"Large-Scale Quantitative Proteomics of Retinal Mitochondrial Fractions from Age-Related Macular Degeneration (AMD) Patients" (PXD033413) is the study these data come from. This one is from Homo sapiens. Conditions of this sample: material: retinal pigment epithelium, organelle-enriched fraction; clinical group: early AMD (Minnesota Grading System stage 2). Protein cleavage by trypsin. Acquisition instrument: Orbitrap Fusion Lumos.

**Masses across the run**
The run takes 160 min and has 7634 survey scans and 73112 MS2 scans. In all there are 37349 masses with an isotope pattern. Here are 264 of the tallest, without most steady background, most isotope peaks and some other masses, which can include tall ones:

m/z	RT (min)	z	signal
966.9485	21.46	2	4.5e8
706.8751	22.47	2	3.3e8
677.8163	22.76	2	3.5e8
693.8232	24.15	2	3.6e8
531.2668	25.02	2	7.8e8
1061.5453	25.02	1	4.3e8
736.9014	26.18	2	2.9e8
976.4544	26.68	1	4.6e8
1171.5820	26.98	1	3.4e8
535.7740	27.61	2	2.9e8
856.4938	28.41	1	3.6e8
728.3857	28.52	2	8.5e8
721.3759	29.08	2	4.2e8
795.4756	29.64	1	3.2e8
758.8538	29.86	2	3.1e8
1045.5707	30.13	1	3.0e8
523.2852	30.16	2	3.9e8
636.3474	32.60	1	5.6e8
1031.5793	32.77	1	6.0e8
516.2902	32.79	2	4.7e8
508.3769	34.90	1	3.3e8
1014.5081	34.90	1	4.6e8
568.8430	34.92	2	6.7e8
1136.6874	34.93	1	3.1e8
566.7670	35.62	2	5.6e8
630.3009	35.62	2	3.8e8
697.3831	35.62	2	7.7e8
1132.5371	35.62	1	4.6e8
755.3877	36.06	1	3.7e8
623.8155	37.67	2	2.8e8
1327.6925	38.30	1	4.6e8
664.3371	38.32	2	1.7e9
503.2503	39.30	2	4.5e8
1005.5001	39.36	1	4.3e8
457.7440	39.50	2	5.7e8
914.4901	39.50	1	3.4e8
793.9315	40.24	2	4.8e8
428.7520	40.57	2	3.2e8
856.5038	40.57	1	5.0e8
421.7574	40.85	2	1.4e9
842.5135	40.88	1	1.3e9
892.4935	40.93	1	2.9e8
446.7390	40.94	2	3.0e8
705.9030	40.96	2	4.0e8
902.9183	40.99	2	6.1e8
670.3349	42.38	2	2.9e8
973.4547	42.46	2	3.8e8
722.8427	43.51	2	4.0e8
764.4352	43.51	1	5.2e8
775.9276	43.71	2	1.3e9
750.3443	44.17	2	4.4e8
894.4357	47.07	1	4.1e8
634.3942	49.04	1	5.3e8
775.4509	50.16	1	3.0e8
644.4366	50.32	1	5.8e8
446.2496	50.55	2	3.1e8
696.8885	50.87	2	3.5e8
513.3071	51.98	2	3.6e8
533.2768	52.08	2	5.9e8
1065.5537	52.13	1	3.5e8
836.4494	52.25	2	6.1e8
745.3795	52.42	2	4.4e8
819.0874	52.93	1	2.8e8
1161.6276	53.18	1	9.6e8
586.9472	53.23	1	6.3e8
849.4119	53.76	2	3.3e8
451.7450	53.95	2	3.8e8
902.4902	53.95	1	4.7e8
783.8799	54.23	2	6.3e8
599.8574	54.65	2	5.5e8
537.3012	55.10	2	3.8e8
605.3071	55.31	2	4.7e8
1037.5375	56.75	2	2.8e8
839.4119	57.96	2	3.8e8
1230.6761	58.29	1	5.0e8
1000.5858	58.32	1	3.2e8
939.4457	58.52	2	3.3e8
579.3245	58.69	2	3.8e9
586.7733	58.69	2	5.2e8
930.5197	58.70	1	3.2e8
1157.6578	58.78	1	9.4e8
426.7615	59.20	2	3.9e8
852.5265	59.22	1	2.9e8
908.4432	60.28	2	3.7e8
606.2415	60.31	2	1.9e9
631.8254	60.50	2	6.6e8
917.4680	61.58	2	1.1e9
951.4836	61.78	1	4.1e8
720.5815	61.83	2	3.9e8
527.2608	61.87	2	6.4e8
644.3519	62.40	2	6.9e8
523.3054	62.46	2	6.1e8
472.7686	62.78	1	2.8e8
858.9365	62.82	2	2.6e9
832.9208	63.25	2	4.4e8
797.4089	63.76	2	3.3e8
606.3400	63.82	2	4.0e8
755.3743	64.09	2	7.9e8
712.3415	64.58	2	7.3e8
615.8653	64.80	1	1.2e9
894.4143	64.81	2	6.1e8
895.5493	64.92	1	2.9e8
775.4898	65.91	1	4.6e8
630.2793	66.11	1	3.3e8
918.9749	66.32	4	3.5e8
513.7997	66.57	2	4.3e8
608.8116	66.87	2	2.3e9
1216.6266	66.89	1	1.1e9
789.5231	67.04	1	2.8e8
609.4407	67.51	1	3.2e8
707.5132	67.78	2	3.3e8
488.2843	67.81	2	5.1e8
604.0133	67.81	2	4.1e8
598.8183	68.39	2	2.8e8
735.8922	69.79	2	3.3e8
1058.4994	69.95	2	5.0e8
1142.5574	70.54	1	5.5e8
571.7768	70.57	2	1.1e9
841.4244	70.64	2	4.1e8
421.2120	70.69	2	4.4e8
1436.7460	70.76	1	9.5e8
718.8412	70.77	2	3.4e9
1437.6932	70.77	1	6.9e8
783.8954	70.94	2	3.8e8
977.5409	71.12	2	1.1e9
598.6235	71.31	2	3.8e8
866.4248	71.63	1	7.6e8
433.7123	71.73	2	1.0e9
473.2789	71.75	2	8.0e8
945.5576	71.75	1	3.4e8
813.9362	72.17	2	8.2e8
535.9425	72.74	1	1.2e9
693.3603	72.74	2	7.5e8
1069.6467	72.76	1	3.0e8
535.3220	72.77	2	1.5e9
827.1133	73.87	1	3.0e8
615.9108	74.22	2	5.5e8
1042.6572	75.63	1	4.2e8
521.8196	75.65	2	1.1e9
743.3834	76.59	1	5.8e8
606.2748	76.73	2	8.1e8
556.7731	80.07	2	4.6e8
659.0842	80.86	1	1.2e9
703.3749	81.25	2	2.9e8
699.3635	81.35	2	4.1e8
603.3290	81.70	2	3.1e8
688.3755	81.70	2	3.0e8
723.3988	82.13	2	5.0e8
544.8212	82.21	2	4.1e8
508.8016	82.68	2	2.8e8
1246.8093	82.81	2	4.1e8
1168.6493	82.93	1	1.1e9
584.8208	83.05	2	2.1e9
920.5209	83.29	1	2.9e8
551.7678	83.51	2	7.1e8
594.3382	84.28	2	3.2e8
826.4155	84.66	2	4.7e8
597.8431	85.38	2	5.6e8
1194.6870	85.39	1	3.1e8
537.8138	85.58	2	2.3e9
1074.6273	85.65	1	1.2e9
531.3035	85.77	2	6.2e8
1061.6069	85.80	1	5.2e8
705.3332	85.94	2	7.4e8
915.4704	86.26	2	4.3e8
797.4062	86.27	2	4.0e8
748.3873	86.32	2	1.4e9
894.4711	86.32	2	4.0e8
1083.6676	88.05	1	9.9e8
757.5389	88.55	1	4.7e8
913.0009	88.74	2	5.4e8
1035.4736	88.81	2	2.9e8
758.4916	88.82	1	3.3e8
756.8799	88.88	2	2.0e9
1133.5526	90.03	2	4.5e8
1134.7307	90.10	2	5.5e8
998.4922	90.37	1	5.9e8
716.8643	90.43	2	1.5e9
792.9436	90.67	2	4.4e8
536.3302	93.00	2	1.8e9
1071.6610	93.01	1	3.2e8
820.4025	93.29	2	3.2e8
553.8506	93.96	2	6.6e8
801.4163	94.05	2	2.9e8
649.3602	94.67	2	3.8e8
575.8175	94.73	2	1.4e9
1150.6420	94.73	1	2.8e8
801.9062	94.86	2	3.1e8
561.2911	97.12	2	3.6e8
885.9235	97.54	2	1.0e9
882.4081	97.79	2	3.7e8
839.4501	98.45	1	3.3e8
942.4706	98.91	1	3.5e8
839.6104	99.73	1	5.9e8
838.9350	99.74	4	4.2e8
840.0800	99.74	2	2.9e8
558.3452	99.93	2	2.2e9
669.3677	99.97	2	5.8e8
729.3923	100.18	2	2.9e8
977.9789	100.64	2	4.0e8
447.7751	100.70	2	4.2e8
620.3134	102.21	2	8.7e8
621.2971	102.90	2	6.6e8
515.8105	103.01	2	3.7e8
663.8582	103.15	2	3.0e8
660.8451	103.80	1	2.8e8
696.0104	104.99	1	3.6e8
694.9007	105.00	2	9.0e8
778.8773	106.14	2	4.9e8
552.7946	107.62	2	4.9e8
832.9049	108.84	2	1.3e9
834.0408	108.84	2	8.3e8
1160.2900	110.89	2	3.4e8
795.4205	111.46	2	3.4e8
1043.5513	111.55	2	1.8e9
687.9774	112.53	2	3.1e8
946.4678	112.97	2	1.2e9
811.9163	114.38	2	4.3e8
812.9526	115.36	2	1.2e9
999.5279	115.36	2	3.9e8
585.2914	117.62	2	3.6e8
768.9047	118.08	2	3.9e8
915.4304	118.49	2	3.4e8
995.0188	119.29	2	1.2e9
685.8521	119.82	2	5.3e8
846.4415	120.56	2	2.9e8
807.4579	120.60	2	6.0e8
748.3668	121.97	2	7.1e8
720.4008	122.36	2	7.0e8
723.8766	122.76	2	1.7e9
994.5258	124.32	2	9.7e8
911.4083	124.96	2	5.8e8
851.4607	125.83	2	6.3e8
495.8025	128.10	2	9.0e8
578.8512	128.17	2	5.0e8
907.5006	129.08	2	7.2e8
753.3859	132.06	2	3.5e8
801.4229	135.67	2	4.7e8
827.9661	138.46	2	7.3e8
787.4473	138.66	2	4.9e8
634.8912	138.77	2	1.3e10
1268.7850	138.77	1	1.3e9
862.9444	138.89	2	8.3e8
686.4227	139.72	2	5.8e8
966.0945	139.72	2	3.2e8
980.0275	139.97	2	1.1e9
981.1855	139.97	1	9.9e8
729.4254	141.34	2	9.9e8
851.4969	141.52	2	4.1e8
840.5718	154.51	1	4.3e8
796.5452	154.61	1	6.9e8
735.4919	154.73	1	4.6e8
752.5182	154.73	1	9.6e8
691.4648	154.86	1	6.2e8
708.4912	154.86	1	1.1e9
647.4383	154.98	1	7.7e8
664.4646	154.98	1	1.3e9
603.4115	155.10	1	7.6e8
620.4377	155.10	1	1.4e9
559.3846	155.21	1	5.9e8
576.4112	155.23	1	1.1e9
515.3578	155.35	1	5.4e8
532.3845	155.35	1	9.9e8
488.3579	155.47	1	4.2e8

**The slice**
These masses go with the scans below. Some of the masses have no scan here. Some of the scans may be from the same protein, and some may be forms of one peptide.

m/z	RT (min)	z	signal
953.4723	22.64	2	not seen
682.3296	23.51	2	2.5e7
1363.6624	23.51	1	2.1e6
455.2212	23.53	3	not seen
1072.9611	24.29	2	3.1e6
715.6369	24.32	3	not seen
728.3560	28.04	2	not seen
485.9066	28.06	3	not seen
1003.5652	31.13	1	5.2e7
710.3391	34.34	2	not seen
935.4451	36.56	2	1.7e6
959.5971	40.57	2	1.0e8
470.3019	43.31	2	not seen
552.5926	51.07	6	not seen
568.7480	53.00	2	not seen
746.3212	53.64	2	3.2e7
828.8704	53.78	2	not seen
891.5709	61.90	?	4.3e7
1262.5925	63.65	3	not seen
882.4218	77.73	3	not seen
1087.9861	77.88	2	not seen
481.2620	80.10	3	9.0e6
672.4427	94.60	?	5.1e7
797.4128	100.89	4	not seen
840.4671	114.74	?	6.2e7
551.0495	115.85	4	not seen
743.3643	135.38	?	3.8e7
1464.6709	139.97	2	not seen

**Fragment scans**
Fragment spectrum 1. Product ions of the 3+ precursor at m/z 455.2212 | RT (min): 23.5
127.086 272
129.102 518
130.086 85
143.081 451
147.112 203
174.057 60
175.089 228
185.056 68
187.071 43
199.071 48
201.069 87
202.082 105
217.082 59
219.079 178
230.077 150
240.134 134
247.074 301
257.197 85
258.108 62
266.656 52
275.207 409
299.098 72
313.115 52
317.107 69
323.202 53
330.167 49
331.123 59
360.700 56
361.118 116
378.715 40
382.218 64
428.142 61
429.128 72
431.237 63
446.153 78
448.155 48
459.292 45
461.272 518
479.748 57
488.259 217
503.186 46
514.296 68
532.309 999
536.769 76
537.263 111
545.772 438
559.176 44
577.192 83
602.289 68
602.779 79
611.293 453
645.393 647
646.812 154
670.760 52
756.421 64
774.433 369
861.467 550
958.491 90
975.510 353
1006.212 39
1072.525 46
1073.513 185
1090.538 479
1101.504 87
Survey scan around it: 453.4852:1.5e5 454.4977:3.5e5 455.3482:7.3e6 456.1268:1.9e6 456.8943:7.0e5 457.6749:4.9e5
Top hit: AAMDNSEIAGEKK - 0.99
Protein: MICOS complex subunit MIC60 (IMMT, Q16891)
Peak labels: 147.112 (y1), 275.207 (y2), 461.272 (y4), 532.309 (y5), 266.656 (y5++), 645.393 (y6), 323.202 (y6++), 774.433 (y7), 861.467 (y8), 431.237 (y8++), 975.510 (y9), 488.259 (y9++), 1090.538 (y10), 545.772 (y10++), 611.293 (y11++), 646.812 (y12++), 143.081 (b2), 503.186 (b5), 129.102 (y1-H2O), 130.086 (y1-NH3), 257.197 (y2-H2O), 514.296 (y5-H2O), 756.421 (y7-H2O), 378.715 (y7-H2O++), 958.491 (y9-NH3), 479.748 (y9-NH3++), 1072.525 (y10-H2O), 1073.513 (y10-NH3), 536.769 (y10-H2O++), 537.263 (y10-NH3++), 602.289 (y11-H2O++), 602.779 (y11-NH3++), 187.071 (internal-GE), 199.071 (internal-SE-H2O), 202.082 (internal-NS), 217.082 (internal-SE), 219.079 (internal-MD-CO), 230.077 (internal-DN), 247.074 (internal-MD), 258.108 (internal-AGE), 299.098 (internal-DNS-H2O), 313.115 (internal-NSE-H2O), 317.107 (internal-DNS), 330.167 (internal-SEI), 331.123 (internal-NSE), 361.118 (internal-MDN), 446.153 (internal-DNSE)

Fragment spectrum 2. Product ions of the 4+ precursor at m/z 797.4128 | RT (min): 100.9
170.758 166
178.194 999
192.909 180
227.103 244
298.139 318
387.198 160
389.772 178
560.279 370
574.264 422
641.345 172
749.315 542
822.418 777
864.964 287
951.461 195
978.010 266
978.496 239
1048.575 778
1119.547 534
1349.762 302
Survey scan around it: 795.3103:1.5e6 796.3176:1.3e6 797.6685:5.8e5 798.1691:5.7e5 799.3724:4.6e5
Top hit: VSGTVQQLPAVHHVFQPELPAEPAAYWSK - 0.60 / another sequence or form - 0.40
Protein: Huntingtin (HTT, P42858), if the peptide is right
Peak labels: 822.418 (y7), 951.461 (y8), 1119.547 (y10), 560.279 (y10++), 864.964 (b16++), 978.010 (b18++), 298.139 (internal-PAE)

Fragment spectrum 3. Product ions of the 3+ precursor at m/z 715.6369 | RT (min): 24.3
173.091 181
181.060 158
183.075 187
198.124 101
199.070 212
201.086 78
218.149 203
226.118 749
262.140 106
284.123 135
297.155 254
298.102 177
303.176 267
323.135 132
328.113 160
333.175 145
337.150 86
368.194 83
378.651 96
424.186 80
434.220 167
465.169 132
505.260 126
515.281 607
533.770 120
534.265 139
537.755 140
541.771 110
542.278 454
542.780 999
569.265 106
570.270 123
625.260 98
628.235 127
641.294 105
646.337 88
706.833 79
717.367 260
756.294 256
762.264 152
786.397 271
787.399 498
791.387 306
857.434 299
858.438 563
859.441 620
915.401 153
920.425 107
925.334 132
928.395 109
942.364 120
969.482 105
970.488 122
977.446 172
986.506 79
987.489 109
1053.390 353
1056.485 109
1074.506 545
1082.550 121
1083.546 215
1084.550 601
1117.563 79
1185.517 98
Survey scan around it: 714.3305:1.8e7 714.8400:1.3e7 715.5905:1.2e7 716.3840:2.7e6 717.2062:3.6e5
Top hit: EADPDDHYQPGEGTQATADK - 0.99
Protein: Inositol 1,4,5-trisphosphate-gated calcium channel ITPR1 (ITPR1, Q14643)
Peak labels: 262.140 (y2), 333.175 (y3), 434.220 (y4), 505.260 (y5), 791.387 (y8), 920.425 (y9), 977.446 (y10), 1074.506 (y11), 537.755 (y11++), 915.401 (y17++), 201.086 (b2), 1056.485 (y11-H2O), 1185.517 (y12-NH3), 183.075 (b2-H2O), 298.102 (b3-H2O), 762.264 (b7-H2O), 925.334 (b8-H2O), 1053.390 (b9-H2O), 173.091 (a2), 284.123 (internal-ADP), 328.113 (internal-DPD), 465.169 (internal-PDDH), 628.235 (internal-PDDHY), 756.294 (internal-PDDHYQ)
Probable co-eluting peptide: ESEPQAAAEPAEAK/2 at m/z 714.33, with 218.149 (y2), 515.281 (y5), 786.397 (y8), 857.434 (y9), 1082.550 (y11)

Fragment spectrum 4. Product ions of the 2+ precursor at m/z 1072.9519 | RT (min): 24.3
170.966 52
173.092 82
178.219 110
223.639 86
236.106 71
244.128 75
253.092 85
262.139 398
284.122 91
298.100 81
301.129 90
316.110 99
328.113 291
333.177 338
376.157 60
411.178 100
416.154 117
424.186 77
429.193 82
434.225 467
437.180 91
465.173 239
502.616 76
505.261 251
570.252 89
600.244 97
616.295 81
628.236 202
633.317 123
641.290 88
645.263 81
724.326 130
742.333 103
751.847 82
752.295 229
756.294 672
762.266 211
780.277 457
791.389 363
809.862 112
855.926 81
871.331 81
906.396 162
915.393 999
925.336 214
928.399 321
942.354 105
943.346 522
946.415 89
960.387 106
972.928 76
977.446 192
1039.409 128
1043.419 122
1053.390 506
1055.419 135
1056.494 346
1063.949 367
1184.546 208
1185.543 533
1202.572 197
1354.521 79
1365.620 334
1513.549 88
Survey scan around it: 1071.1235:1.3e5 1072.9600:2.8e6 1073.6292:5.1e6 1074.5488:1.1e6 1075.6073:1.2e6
Same neutral mass as scan 3, at another charge and at about the same time. Recurring here: scan 3's y2, y3, y4, y5, y8, y10 and y17++.
Top hit: EADPDDHYQPGEGTQATADK - 0.99
Protein: Inositol 1,4,5-trisphosphate-gated calcium channel ITPR1 (ITPR1, Q14643)
Peak labels: 262.139 (y2), 333.177 (y3), 434.225 (y4), 505.261 (y5), 633.317 (y6), 791.389 (y8), 977.446 (y10), 1202.572 (y12), 1365.620 (y13), 751.847 (y14++), 915.393 (y17++), 972.928 (y18++), 316.110 (b3), 780.277 (b7), 943.346 (b8), 1354.521 (b12), 244.128 (y2-H2O), 616.295 (y6-NH3), 1056.494 (y11-H2O), 1184.546 (y12-H2O), 1185.543 (y12-NH3), 906.396 (y17-H2O++), 298.100 (b3-H2O), 762.266 (b7-H2O), 925.336 (b8-H2O), 1053.390 (b9-H2O), 173.092 (a2), 1063.949 (precursor-H2O++), 253.092 (internal-DH), 284.122 (internal-ADP), 301.129 (internal-HY), 328.113 (internal-DPD), 416.154 (internal-DHY), 465.173 (internal-PDDH), 570.252 (internal-PGEGTQ), 628.236 (internal-PDDHY), 756.294 (internal-PDDHYQ)

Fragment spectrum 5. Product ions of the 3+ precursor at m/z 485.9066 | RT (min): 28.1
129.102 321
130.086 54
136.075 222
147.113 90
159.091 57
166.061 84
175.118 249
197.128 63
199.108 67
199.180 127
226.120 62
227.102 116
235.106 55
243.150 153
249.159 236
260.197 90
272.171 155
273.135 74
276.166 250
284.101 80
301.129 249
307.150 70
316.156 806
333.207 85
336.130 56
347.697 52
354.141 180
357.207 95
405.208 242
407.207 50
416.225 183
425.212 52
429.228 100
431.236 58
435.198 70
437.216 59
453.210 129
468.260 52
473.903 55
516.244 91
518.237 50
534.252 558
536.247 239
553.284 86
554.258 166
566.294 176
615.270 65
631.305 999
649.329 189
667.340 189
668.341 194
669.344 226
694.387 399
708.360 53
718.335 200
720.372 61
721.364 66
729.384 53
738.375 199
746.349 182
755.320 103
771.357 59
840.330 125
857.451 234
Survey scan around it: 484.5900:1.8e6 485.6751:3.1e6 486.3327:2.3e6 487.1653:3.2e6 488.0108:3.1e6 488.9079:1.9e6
Top hit: ESHVTLASPEETR - 0.99
Protein: Vasorin (VASN, Q6EMK4)
Peak labels: 175.118 (y1), 276.166 (y2), 405.208 (y3), 534.252 (y4), 631.305 (y5), 316.156 (y5++), 718.335 (y6), 354.141 (b3), 453.210 (b4), 554.258 (b5), 667.340 (b6), 738.375 (b7), 516.244 (y4-H2O), 307.150 (y5-H2O++), 771.357 (y7-H2O), 336.130 (b3-H2O), 435.198 (b4-H2O), 536.247 (b5-H2O), 649.329 (b6-H2O), 720.372 (b7-H2O), 425.212 (a4), 199.108 (internal-PE-CO), 227.102 (internal-PE)

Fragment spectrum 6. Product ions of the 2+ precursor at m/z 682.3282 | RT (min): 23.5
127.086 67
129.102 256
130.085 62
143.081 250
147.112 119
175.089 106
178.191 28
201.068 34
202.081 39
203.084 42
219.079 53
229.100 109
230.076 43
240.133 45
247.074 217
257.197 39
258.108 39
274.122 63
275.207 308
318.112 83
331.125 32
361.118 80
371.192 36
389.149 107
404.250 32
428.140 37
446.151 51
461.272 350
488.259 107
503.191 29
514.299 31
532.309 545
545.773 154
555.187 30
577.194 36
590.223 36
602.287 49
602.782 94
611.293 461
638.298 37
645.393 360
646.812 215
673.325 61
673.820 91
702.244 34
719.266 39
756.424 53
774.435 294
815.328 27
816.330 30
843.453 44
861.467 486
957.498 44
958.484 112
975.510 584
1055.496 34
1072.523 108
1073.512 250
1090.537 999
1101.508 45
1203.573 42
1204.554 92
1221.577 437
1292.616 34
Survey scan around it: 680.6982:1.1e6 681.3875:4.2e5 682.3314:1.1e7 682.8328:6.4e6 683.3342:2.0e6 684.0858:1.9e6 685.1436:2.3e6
The same neutral mass as scan 1, at another charge and at about the same time. Recurring here: scan 1's y7, y8, y9, y9++, y10, y10++, y11++ and y12++.
Top hit: AAMDNSEIAGEKK - 0.99
Protein: MICOS complex subunit MIC60 (IMMT, Q16891)
Peak labels: 147.112 (y1), 275.207 (y2), 404.250 (y3), 461.272 (y4), 532.309 (y5), 645.393 (y6), 774.435 (y7), 861.467 (y8), 975.510 (y9), 488.259 (y9++), 1090.537 (y10), 545.773 (y10++), 1221.577 (y11), 611.293 (y11++), 1292.616 (y12), 646.812 (y12++), 143.081 (b2), 274.122 (b3), 389.149 (b4), 503.191 (b5), 590.223 (b6), 719.266 (b7), 129.102 (y1-H2O), 130.085 (y1-NH3), 257.197 (y2-H2O), 514.299 (y5-H2O), 756.424 (y7-H2O), 843.453 (y8-H2O), 957.498 (y9-H2O), 958.484 (y9-NH3), 1072.523 (y10-H2O), 1073.512 (y10-NH3), 1203.573 (y11-H2O), 1204.554 (y11-NH3), 602.287 (y11-H2O++), 602.782 (y11-NH3++), 638.298 (y12-NH3++), 702.244 (b7-NH3), 815.328 (b8-NH3), 673.325 (precursor-H2O++), 673.820 (precursor-NH3++), 175.089 (internal-AM-CO), 202.081 (internal-NS), 203.084 (internal-AM), 219.079 (internal-MD-CO), 230.076 (internal-DN), 247.074 (internal-MD), 258.108 (internal-AGE), 318.112 (internal-AMD), 331.125 (internal-NSE), 361.118 (internal-MDN), 371.192 (internal-EIAG), 446.151 (internal-DNSE)

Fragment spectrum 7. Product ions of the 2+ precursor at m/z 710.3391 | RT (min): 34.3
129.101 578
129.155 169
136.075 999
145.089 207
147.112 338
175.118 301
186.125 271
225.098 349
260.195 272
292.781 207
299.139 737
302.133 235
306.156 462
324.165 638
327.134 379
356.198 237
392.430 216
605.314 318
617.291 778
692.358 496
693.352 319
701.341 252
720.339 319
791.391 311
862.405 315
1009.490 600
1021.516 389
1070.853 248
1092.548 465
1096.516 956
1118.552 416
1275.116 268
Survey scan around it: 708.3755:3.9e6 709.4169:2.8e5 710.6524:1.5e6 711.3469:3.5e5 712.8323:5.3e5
Top hit: SVHSFAADSEELK - 0.99
Protein: FYVE, RhoGEF and PH domain-containing protein 4 (FGD4, Q96M96)
Peak labels: 147.112 (y1), 260.195 (y2), 605.314 (y5), 720.339 (y6), 791.391 (y7), 862.405 (y8), 1009.490 (y9), 1096.516 (y10), 617.291 (y11++), 324.165 (b3), 129.101 (y1-H2O), 306.156 (b3-H2O), 701.341 (precursor-H2O++), 225.098 (internal-HS)

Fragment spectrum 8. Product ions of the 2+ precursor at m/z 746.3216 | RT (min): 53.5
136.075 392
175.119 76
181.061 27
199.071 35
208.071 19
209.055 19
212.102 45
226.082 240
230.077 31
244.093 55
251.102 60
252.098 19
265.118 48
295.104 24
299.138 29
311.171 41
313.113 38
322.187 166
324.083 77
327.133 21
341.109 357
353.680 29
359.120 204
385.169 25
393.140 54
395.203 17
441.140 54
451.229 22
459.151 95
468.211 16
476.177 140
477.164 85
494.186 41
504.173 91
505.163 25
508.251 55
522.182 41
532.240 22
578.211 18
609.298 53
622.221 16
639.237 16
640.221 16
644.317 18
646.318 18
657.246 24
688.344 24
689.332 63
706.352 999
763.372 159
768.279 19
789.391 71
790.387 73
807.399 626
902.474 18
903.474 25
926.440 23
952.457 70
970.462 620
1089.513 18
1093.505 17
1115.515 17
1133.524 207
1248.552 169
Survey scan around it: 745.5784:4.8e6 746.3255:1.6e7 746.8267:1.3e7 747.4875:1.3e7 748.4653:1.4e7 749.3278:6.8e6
Top hit: ENDYYTPTGEFR - 0.99
Protein: Dolichyl-diphosphooligosaccharide--protein glycosyltransferase subunit STT3A (STT3A, P46977)
Peak labels: 175.119 (y1), 322.187 (y2), 451.229 (y3), 508.251 (y4), 609.298 (y5), 706.352 (y6), 353.680 (y6++), 807.399 (y7), 970.462 (y8), 1133.524 (y9), 1248.552 (y10), 244.093 (b2), 359.120 (b3), 522.182 (b4), 688.344 (y6-H2O), 789.391 (y7-H2O), 952.457 (y8-H2O), 1115.515 (y9-H2O), 226.082 (b2-H2O), 341.109 (b3-H2O), 504.173 (b4-H2O), 768.279 (b6-H2O), 494.186 (a4), 230.077 (internal-ND), 265.118 (internal-YT), 299.138 (internal-YY-CO), 327.133 (internal-YY), 385.169 (internal-PTGE), 393.140 (internal-NDY), 532.240 (internal-PTGEF), 136.075 (imm. Y)

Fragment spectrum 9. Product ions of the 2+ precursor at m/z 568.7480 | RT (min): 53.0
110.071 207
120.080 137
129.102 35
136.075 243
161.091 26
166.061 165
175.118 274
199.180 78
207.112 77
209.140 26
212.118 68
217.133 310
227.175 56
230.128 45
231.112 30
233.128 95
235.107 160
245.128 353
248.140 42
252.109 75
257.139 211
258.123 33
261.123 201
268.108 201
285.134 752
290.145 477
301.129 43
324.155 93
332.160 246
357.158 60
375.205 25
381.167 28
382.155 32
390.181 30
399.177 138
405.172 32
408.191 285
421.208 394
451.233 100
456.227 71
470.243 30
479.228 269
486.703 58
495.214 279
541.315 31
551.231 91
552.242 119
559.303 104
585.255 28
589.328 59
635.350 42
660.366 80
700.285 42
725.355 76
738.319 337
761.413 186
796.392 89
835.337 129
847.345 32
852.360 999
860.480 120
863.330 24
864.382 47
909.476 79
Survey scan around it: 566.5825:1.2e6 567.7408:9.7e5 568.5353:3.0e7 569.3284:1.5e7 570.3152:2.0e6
Top hit: FHNWFDDR - 0.99
Protein: Dolichyl-diphosphooligosaccharide--protein glycosyltransferase subunit STT3A (STT3A, P46977)
Peak labels: 175.118 (y1), 290.145 (y2), 405.172 (y3), 552.242 (y4), 738.319 (y5), 852.360 (y6), 495.214 (y7++), 285.134 (b2), 399.177 (b3), 585.255 (b4), 847.345 (b6), 268.108 (y4-NH3++), 835.337 (y6-NH3), 486.703 (y7-NH3++), 381.167 (b3-H2O), 257.139 (a2), 252.109 (internal-HN), 301.129 (internal-NW), 110.071 (imm. H), 120.080 (imm. F)

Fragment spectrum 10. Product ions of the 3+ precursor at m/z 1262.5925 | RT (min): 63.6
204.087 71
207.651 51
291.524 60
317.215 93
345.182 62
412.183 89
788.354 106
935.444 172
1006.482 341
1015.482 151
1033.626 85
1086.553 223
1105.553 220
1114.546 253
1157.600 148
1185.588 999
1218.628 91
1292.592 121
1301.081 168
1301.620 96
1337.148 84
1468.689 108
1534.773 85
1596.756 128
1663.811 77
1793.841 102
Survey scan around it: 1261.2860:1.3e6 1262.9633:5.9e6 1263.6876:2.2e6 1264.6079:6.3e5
Top hit: STRPGSSDINVAPGEQGPDQEETNTLVANTSNSN(deam)GLK - 0.75 / STRPGSSDINVAPGEQGPDQEETNTLVANTSN(deam)SNGLK - 0.05 / STRPGSSDINVAPGEQGPDQEETNTLVAN(deam)TSNSNGLK - 0.05
Protein: Proton-coupled zinc antiporter SLC30A1 (SLC30A1, Q9Y6M5)
Peak labels (first sequence): 317.215 (y3), 935.444 (y9), 1006.482 (y10), 1105.553 (y11), 1218.628 (y12), 1534.773 (y15), 1663.811 (y16), 1301.081 (y25++), 345.182 (b3), 788.354 (b8), 1015.482 (b10), 1114.546 (b11), 1185.588 (b12), 1468.689 (b15), 1596.756 (b16), 1292.592 (y25-NH3++), 1086.553 (a11), 412.183 (internal-PGEQ)

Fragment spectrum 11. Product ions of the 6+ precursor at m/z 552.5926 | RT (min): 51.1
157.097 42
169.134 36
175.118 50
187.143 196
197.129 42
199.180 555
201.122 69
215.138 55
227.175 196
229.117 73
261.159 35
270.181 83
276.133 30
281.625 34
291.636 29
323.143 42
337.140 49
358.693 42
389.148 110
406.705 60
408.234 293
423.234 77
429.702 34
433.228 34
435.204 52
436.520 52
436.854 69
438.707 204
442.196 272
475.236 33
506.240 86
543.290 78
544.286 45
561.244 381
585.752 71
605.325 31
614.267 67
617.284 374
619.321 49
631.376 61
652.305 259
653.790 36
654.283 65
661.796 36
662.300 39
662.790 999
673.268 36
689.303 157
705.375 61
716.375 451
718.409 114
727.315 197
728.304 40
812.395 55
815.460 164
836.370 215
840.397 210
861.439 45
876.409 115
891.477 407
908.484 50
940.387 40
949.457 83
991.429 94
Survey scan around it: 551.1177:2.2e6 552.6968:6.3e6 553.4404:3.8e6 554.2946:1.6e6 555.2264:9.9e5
Top hit: no confident match

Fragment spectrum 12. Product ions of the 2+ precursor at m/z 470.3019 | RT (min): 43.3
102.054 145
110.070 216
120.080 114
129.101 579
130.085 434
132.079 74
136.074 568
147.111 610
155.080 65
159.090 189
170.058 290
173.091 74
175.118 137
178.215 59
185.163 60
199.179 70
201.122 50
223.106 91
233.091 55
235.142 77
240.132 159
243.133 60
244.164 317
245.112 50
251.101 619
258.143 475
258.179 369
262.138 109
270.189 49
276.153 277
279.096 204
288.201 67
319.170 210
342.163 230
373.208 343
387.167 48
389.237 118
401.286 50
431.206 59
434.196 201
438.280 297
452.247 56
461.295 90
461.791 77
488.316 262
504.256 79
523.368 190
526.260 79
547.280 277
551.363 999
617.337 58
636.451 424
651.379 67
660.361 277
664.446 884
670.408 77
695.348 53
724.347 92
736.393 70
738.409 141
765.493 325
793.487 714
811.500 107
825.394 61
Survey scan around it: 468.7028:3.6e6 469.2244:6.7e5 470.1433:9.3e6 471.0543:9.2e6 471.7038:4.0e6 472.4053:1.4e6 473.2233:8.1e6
Top hit: RLPALLEK - 0.99
Protein: Inositol 1,4,5-trisphosphate-gated calcium channel ITPR1 (ITPR1, Q14643) (or a close relative)
Peak labels: 147.111 (y1), 276.153 (y2), 389.237 (y3), 670.408 (y6), 270.189 (b2), 438.280 (b4), 551.363 (b5), 664.446 (b6), 793.487 (b7), 129.101 (y1-H2O), 130.085 (y1-NH3), 258.143 (y2-H2O), 523.368 (a5), 636.451 (a6), 765.493 (a7), 461.295 (precursor-H2O++), 461.791 (precursor-NH3++), 102.054 (imm. E)
Probable co-eluting peptide: EASYSLIR/2 at m/z 469.75, with 175.118 (y1), 288.201 (y2), 401.286 (y3), 488.316 (y4), 651.379 (y5), 738.409 (y6)

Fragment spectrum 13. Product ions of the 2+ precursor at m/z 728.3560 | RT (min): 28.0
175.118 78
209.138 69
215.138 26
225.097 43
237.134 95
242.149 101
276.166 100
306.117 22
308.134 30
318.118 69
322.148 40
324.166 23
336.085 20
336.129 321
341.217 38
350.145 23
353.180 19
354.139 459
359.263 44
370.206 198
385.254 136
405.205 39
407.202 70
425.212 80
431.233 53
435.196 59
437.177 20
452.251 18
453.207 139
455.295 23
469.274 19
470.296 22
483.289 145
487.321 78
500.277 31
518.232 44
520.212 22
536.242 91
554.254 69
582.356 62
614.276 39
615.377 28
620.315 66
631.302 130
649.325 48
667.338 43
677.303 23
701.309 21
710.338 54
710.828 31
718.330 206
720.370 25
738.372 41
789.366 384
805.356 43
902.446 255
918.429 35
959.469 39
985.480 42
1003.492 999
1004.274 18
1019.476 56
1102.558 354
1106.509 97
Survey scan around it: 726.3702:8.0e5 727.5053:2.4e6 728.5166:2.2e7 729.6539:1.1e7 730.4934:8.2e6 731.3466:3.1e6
The same neutral mass as scan 5, in a different charge state and at about the same time. Shared peaks include that scan's b5, b6, b7, y1, y2, y3, y5 and y6.
Top hit: ESHVTLASPEETR - 0.99
Protein: Vasorin (VASN, Q6EMK4)
Peak labels: 175.118 (y1), 276.166 (y2), 405.205 (y3), 631.302 (y5), 718.330 (y6), 789.366 (y7), 902.446 (y8), 1003.492 (y9), 1102.558 (y10), 620.315 (y11++), 354.139 (b3), 453.207 (b4), 554.254 (b5), 667.338 (b6), 738.372 (b7), 614.276 (y5-NH3), 701.309 (y6-NH3), 985.480 (y9-H2O), 336.129 (b3-H2O), 435.196 (b4-H2O), 536.242 (b5-H2O), 649.325 (b6-H2O), 720.370 (b7-H2O), 425.212 (a4), 209.138 (internal-HV-CO), 215.138 (internal-TL), 225.097 (internal-SH), 237.134 (internal-HV), 324.166 (internal-SHV)

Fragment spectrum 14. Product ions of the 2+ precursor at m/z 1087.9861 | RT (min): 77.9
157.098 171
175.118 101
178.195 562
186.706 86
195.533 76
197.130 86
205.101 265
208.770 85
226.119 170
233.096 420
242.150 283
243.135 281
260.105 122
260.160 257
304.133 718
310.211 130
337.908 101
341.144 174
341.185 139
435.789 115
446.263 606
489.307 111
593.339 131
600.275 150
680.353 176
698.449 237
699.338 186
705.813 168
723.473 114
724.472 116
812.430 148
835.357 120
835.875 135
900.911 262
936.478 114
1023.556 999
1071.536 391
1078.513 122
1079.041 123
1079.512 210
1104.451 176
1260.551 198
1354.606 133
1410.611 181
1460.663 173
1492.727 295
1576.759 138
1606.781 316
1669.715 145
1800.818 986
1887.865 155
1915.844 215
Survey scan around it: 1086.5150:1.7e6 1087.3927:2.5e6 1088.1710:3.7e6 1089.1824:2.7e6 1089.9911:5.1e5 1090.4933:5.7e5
Top hit: TMAAPQDSLRPGEEDEGMQL - 0.90
Protein: Receptor for retinol uptake STRA6 (STRA6, Q9BX79)
Peak labels: 260.160 (y2), 1104.451 (y10), 1260.551 (y11), 1460.663 (y13), 1800.818 (y16), 900.911 (y16++), 233.096 (b2), 304.133 (b3), 600.275 (b6), 1071.536 (b10), 1915.844 (b18), 242.150 (y2-H2O), 243.135 (y2-NH3), 205.101 (a2), 341.144 (internal-PQD)

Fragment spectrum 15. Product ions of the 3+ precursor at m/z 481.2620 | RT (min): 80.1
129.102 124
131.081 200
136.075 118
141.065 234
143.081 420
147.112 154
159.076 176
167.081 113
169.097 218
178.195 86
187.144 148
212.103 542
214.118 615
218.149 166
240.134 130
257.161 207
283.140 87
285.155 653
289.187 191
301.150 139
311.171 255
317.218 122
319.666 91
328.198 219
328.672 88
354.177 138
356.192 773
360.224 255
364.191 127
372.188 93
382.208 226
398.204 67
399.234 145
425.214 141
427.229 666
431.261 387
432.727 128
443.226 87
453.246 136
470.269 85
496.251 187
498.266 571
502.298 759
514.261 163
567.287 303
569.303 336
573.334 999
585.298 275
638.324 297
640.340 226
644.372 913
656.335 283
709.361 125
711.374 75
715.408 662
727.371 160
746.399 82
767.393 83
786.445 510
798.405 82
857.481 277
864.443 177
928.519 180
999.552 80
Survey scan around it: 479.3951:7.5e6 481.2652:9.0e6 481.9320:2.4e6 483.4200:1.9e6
Top hit: VFFVYVGGESPLK - 0.70 / another sequence or form - 0.30
Protein: Protein disulfide-isomerase TMX3 (TMX3, Q96JJ7), if the peptide is right
Peak labels: 147.112 (y1), 573.334 (y5), 786.445 (y8), 656.335 (b5), 129.102 (y1-H2O), 638.324 (b5-H2O), 136.075 (imm. Y)

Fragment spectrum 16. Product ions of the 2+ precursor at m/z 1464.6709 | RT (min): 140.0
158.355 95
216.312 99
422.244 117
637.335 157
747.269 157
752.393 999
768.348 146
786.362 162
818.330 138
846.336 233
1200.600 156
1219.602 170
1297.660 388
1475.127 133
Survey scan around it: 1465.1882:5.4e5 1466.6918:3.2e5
Top hit: ATEGGGEALPSGSEC(cam)EVPLMGFPGPGLQSP - 0.60 / another sequence or form - 0.40
Protein: Vasorin (VASN, Q6EMK4), if the peptide is right
Peak labels: 752.393 (y8), 1200.600 (y12), 1297.660 (y13), 786.362 (b9), 637.335 (y7-H2O), 768.348 (b9-H2O)

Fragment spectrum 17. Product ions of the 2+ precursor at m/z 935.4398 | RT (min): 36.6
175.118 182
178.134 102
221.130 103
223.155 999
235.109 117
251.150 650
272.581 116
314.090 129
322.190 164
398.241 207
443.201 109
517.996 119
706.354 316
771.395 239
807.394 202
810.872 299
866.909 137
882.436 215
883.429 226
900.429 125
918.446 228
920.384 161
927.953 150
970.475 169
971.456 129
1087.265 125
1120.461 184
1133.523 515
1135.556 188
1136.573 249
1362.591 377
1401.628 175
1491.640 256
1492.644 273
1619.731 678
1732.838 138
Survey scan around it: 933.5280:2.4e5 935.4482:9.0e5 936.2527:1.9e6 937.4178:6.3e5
Compared with scan 8, the neutral mass is about 378.24 Da heavier. Shared peaks include that scan's y1, y2, y6, y7, y8 and y9. Moved by the same mass: that scan's b4 to 900.429 (b7 here).
Top hit: HIKENDYYTPTGEFR - 0.99
Protein: Dolichyl-diphosphooligosaccharide--protein glycosyltransferase subunit STT3A (STT3A, P46977)
Peak labels: 175.118 (y1), 322.190 (y2), 706.354 (y6), 807.394 (y7), 970.475 (y8), 1133.523 (y9), 1362.591 (y11), 1491.640 (y12), 1619.731 (y13), 1732.838 (y14), 866.909 (y14++), 251.150 (b2), 900.429 (b7), 1401.628 (b12-H2O), 223.155 (a2), 1492.644 (y12 13C)

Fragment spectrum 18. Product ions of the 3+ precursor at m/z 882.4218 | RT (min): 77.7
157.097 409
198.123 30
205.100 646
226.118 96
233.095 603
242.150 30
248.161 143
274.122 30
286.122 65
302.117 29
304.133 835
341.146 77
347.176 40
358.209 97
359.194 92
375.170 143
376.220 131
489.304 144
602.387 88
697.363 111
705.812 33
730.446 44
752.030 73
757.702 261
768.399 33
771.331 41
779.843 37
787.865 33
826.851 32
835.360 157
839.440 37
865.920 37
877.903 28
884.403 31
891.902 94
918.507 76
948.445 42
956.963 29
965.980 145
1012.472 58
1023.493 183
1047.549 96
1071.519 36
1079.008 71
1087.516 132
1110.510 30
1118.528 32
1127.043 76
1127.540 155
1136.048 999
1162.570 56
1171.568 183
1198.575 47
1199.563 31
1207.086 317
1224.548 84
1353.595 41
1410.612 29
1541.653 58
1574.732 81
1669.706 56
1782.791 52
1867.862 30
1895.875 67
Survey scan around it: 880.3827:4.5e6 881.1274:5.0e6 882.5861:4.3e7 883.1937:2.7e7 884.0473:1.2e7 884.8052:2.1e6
Compared with scan 14, the neutral mass is about 470.29 Da heavier. Recurring here: that scan's b2, b3 and b10. Shifted by that mass, divided by the ion's charge: that scan's y2 to 730.446 (y6 here), y10 to 1574.732 (y14 here), y16++ to 1136.048 (y20++ here).
Top hit: TMAAPQDSLRPGEEDEGMQLLQTK - 0.99
Protein: Receptor for retinol uptake STRA6 (STRA6, Q9BX79)
Peak labels: 248.161 (y2), 376.220 (y3), 489.304 (y4), 602.387 (y5), 730.446 (y6), 918.507 (y8), 1047.549 (y9), 1162.570 (y10), 1574.732 (y14), 787.865 (y14++), 865.920 (y15++), 965.980 (y17++), 1023.493 (y18++), 1087.516 (y19++), 1136.048 (y20++), 1171.568 (y21++), 1207.086 (y22++), 233.095 (b2), 304.133 (b3), 375.170 (b4), 1071.519 (b10), 1199.563 (b22++), 358.209 (y3-H2O), 359.194 (y3-NH3), 1079.008 (y19-NH3++), 1127.043 (y20-H2O++), 1127.540 (y20-NH3++), 1198.575 (y22-NH3++), 286.122 (b3-H2O), 205.100 (a2), 347.176 (a4), 198.123 (internal-PQ-CO), 226.118 (internal-PQ), 242.150 (internal-QL), 274.122 (internal-MAA), 341.146 (internal-PQD), 697.363 (internal-PQDSLR)

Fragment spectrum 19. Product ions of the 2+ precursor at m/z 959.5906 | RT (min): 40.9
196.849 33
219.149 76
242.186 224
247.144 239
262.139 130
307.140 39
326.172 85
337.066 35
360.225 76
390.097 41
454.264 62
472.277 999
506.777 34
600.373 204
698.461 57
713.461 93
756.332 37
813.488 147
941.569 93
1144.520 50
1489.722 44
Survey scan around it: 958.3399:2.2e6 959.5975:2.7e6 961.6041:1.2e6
Top hit: not identified

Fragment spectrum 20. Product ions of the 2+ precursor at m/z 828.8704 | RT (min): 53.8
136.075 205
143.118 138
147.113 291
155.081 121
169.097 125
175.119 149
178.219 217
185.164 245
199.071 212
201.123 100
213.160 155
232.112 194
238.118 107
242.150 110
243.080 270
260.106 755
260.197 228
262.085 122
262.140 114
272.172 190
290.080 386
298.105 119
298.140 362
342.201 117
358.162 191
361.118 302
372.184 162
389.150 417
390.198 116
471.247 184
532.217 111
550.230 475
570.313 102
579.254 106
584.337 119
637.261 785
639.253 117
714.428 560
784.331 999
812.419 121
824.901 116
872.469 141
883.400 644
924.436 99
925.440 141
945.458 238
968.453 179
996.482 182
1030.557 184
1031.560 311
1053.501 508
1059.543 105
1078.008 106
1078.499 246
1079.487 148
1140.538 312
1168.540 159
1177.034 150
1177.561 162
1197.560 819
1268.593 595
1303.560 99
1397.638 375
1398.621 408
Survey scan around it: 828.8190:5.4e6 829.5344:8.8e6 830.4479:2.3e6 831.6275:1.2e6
Top hit: VC(cam)EAGSGLVFSC(cam)QDK - 0.99
Protein: Tumor necrosis factor receptor superfamily member 16 (NGFR, P08138)
Peak labels: 147.113 (y1), 262.140 (y2), 390.198 (y3), 550.230 (y4), 637.261 (y5), 784.331 (y6), 883.400 (y7), 996.482 (y8), 1053.501 (y9), 1140.538 (y10), 1197.560 (y11), 1268.593 (y12), 1397.638 (y13), 260.106 (b2), 389.150 (b3), 372.184 (y3-H2O), 532.217 (y4-H2O), 232.112 (a2), 185.164 (internal-LV-CO), 213.160 (internal-LV), 262.085 (internal-C(cam)E-CO), 290.080 (internal-C(cam)E), 361.118 (internal-C(cam)EA)

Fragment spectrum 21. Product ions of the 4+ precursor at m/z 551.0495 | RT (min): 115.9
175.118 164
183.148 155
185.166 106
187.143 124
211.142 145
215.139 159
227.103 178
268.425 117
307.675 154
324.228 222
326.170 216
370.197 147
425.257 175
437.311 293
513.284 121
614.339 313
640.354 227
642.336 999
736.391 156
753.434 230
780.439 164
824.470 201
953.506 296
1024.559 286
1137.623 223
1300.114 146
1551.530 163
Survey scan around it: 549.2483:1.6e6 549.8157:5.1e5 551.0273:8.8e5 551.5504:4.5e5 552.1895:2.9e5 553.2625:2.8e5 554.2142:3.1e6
Top hit: SGRPPFPPEVLAEALNTHLR - 0.99
Protein: tRNA pseudouridine synthase-like 1 (PUSL1, Q8N0Z8)
Peak labels: 175.118 (y1), 425.257 (y3), 640.354 (y5), 753.434 (y6), 824.470 (y7), 953.506 (y8), 1024.559 (y9), 1137.623 (y10), 780.439 (y14++), 642.336 (b6), 370.197 (b7++), 614.339 (a6), 227.103 (internal-PE), 326.170 (internal-PEV)

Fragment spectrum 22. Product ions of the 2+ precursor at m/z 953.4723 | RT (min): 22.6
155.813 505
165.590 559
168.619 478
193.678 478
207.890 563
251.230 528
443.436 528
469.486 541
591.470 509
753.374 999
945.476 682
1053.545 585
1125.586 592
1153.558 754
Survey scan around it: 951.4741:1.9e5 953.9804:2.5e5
Top hit: QGANSRPVNQTPPPEGEK - 0.60 / another sequence or form - 0.40
Protein: Tumor necrosis factor receptor superfamily member 16 (NGFR, P08138), if the peptide is right
Peak labels: 753.374 (y7), 1153.558 (b11)

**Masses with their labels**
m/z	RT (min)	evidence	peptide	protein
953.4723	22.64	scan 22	QGANSRPVNQTPPPEGEK (uncertain)	NGFR, if the peptide is right
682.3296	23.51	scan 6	AAMDNSEIAGEKK	IMMT
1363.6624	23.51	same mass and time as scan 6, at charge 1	AAMDNSEIAGEKK	IMMT
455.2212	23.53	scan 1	AAMDNSEIAGEKK	IMMT
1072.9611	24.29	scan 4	EADPDDHYQPGEGTQATADK	ITPR1
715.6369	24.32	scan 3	EADPDDHYQPGEGTQATADK	ITPR1
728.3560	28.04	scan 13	ESHVTLASPEETR	VASN
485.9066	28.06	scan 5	ESHVTLASPEETR	VASN
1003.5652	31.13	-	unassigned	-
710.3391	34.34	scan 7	SVHSFAADSEELK	FGD4
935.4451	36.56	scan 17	HIKENDYYTPTGEFR	STT3A
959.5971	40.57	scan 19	unassigned	-
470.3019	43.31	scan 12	RLPALLEK	ITPR1 (or a close relative)
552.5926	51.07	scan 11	unassigned	-
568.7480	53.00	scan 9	FHNWFDDR	STT3A
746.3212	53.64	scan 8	ENDYYTPTGEFR	STT3A
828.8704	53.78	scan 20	VC(cam)EAGSGLVFSC(cam)QDK	NGFR
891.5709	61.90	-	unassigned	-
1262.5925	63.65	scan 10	STRPGSSDINVAPGEQGPDQEETNTLVANTSNSN(deam)GLK (site uncertain)	SLC30A1
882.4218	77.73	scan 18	TMAAPQDSLRPGEEDEGMQLLQTK	STRA6
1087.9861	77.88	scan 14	TMAAPQDSLRPGEEDEGMQL	STRA6
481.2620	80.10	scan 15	VFFVYVGGESPLK (uncertain)	TMX3, if the peptide is right
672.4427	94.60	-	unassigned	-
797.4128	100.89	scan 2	VSGTVQQLPAVHHVFQPELPAEPAAYWSK (uncertain)	HTT, if the peptide is right
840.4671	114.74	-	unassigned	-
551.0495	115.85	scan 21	SGRPPFPPEVLAEALNTHLR	PUSL1
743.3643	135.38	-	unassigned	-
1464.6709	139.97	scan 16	ATEGGGEALPSGSEC(cam)EVPLMGFPGPGLQSP (uncertain)	VASN, if the peptide is right

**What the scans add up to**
- Scans 3, 4 and 12: 2 peptides of Inositol 1,4,5-trisphosphate-gated calcium channel ITPR1 (ITPR1, Q14643). These scans cover residues 137-144 and 1941-1960 of its 2758 residues. 1 of the peptides could also come from a close relative.
- Scans 8, 9 and 17: 3 peptides of Dolichyl-diphosphooligosaccharide--protein glycosyltransferase subunit STT3A (STT3A, P46977). These scans cover residues 68-75 and 611-625 of its 705 residues.
- Scans 14 and 18: 2 peptides of Receptor for retinol uptake STRA6 (STRA6, Q9BX79). These scans cover residues 598-621 of its 667 residues.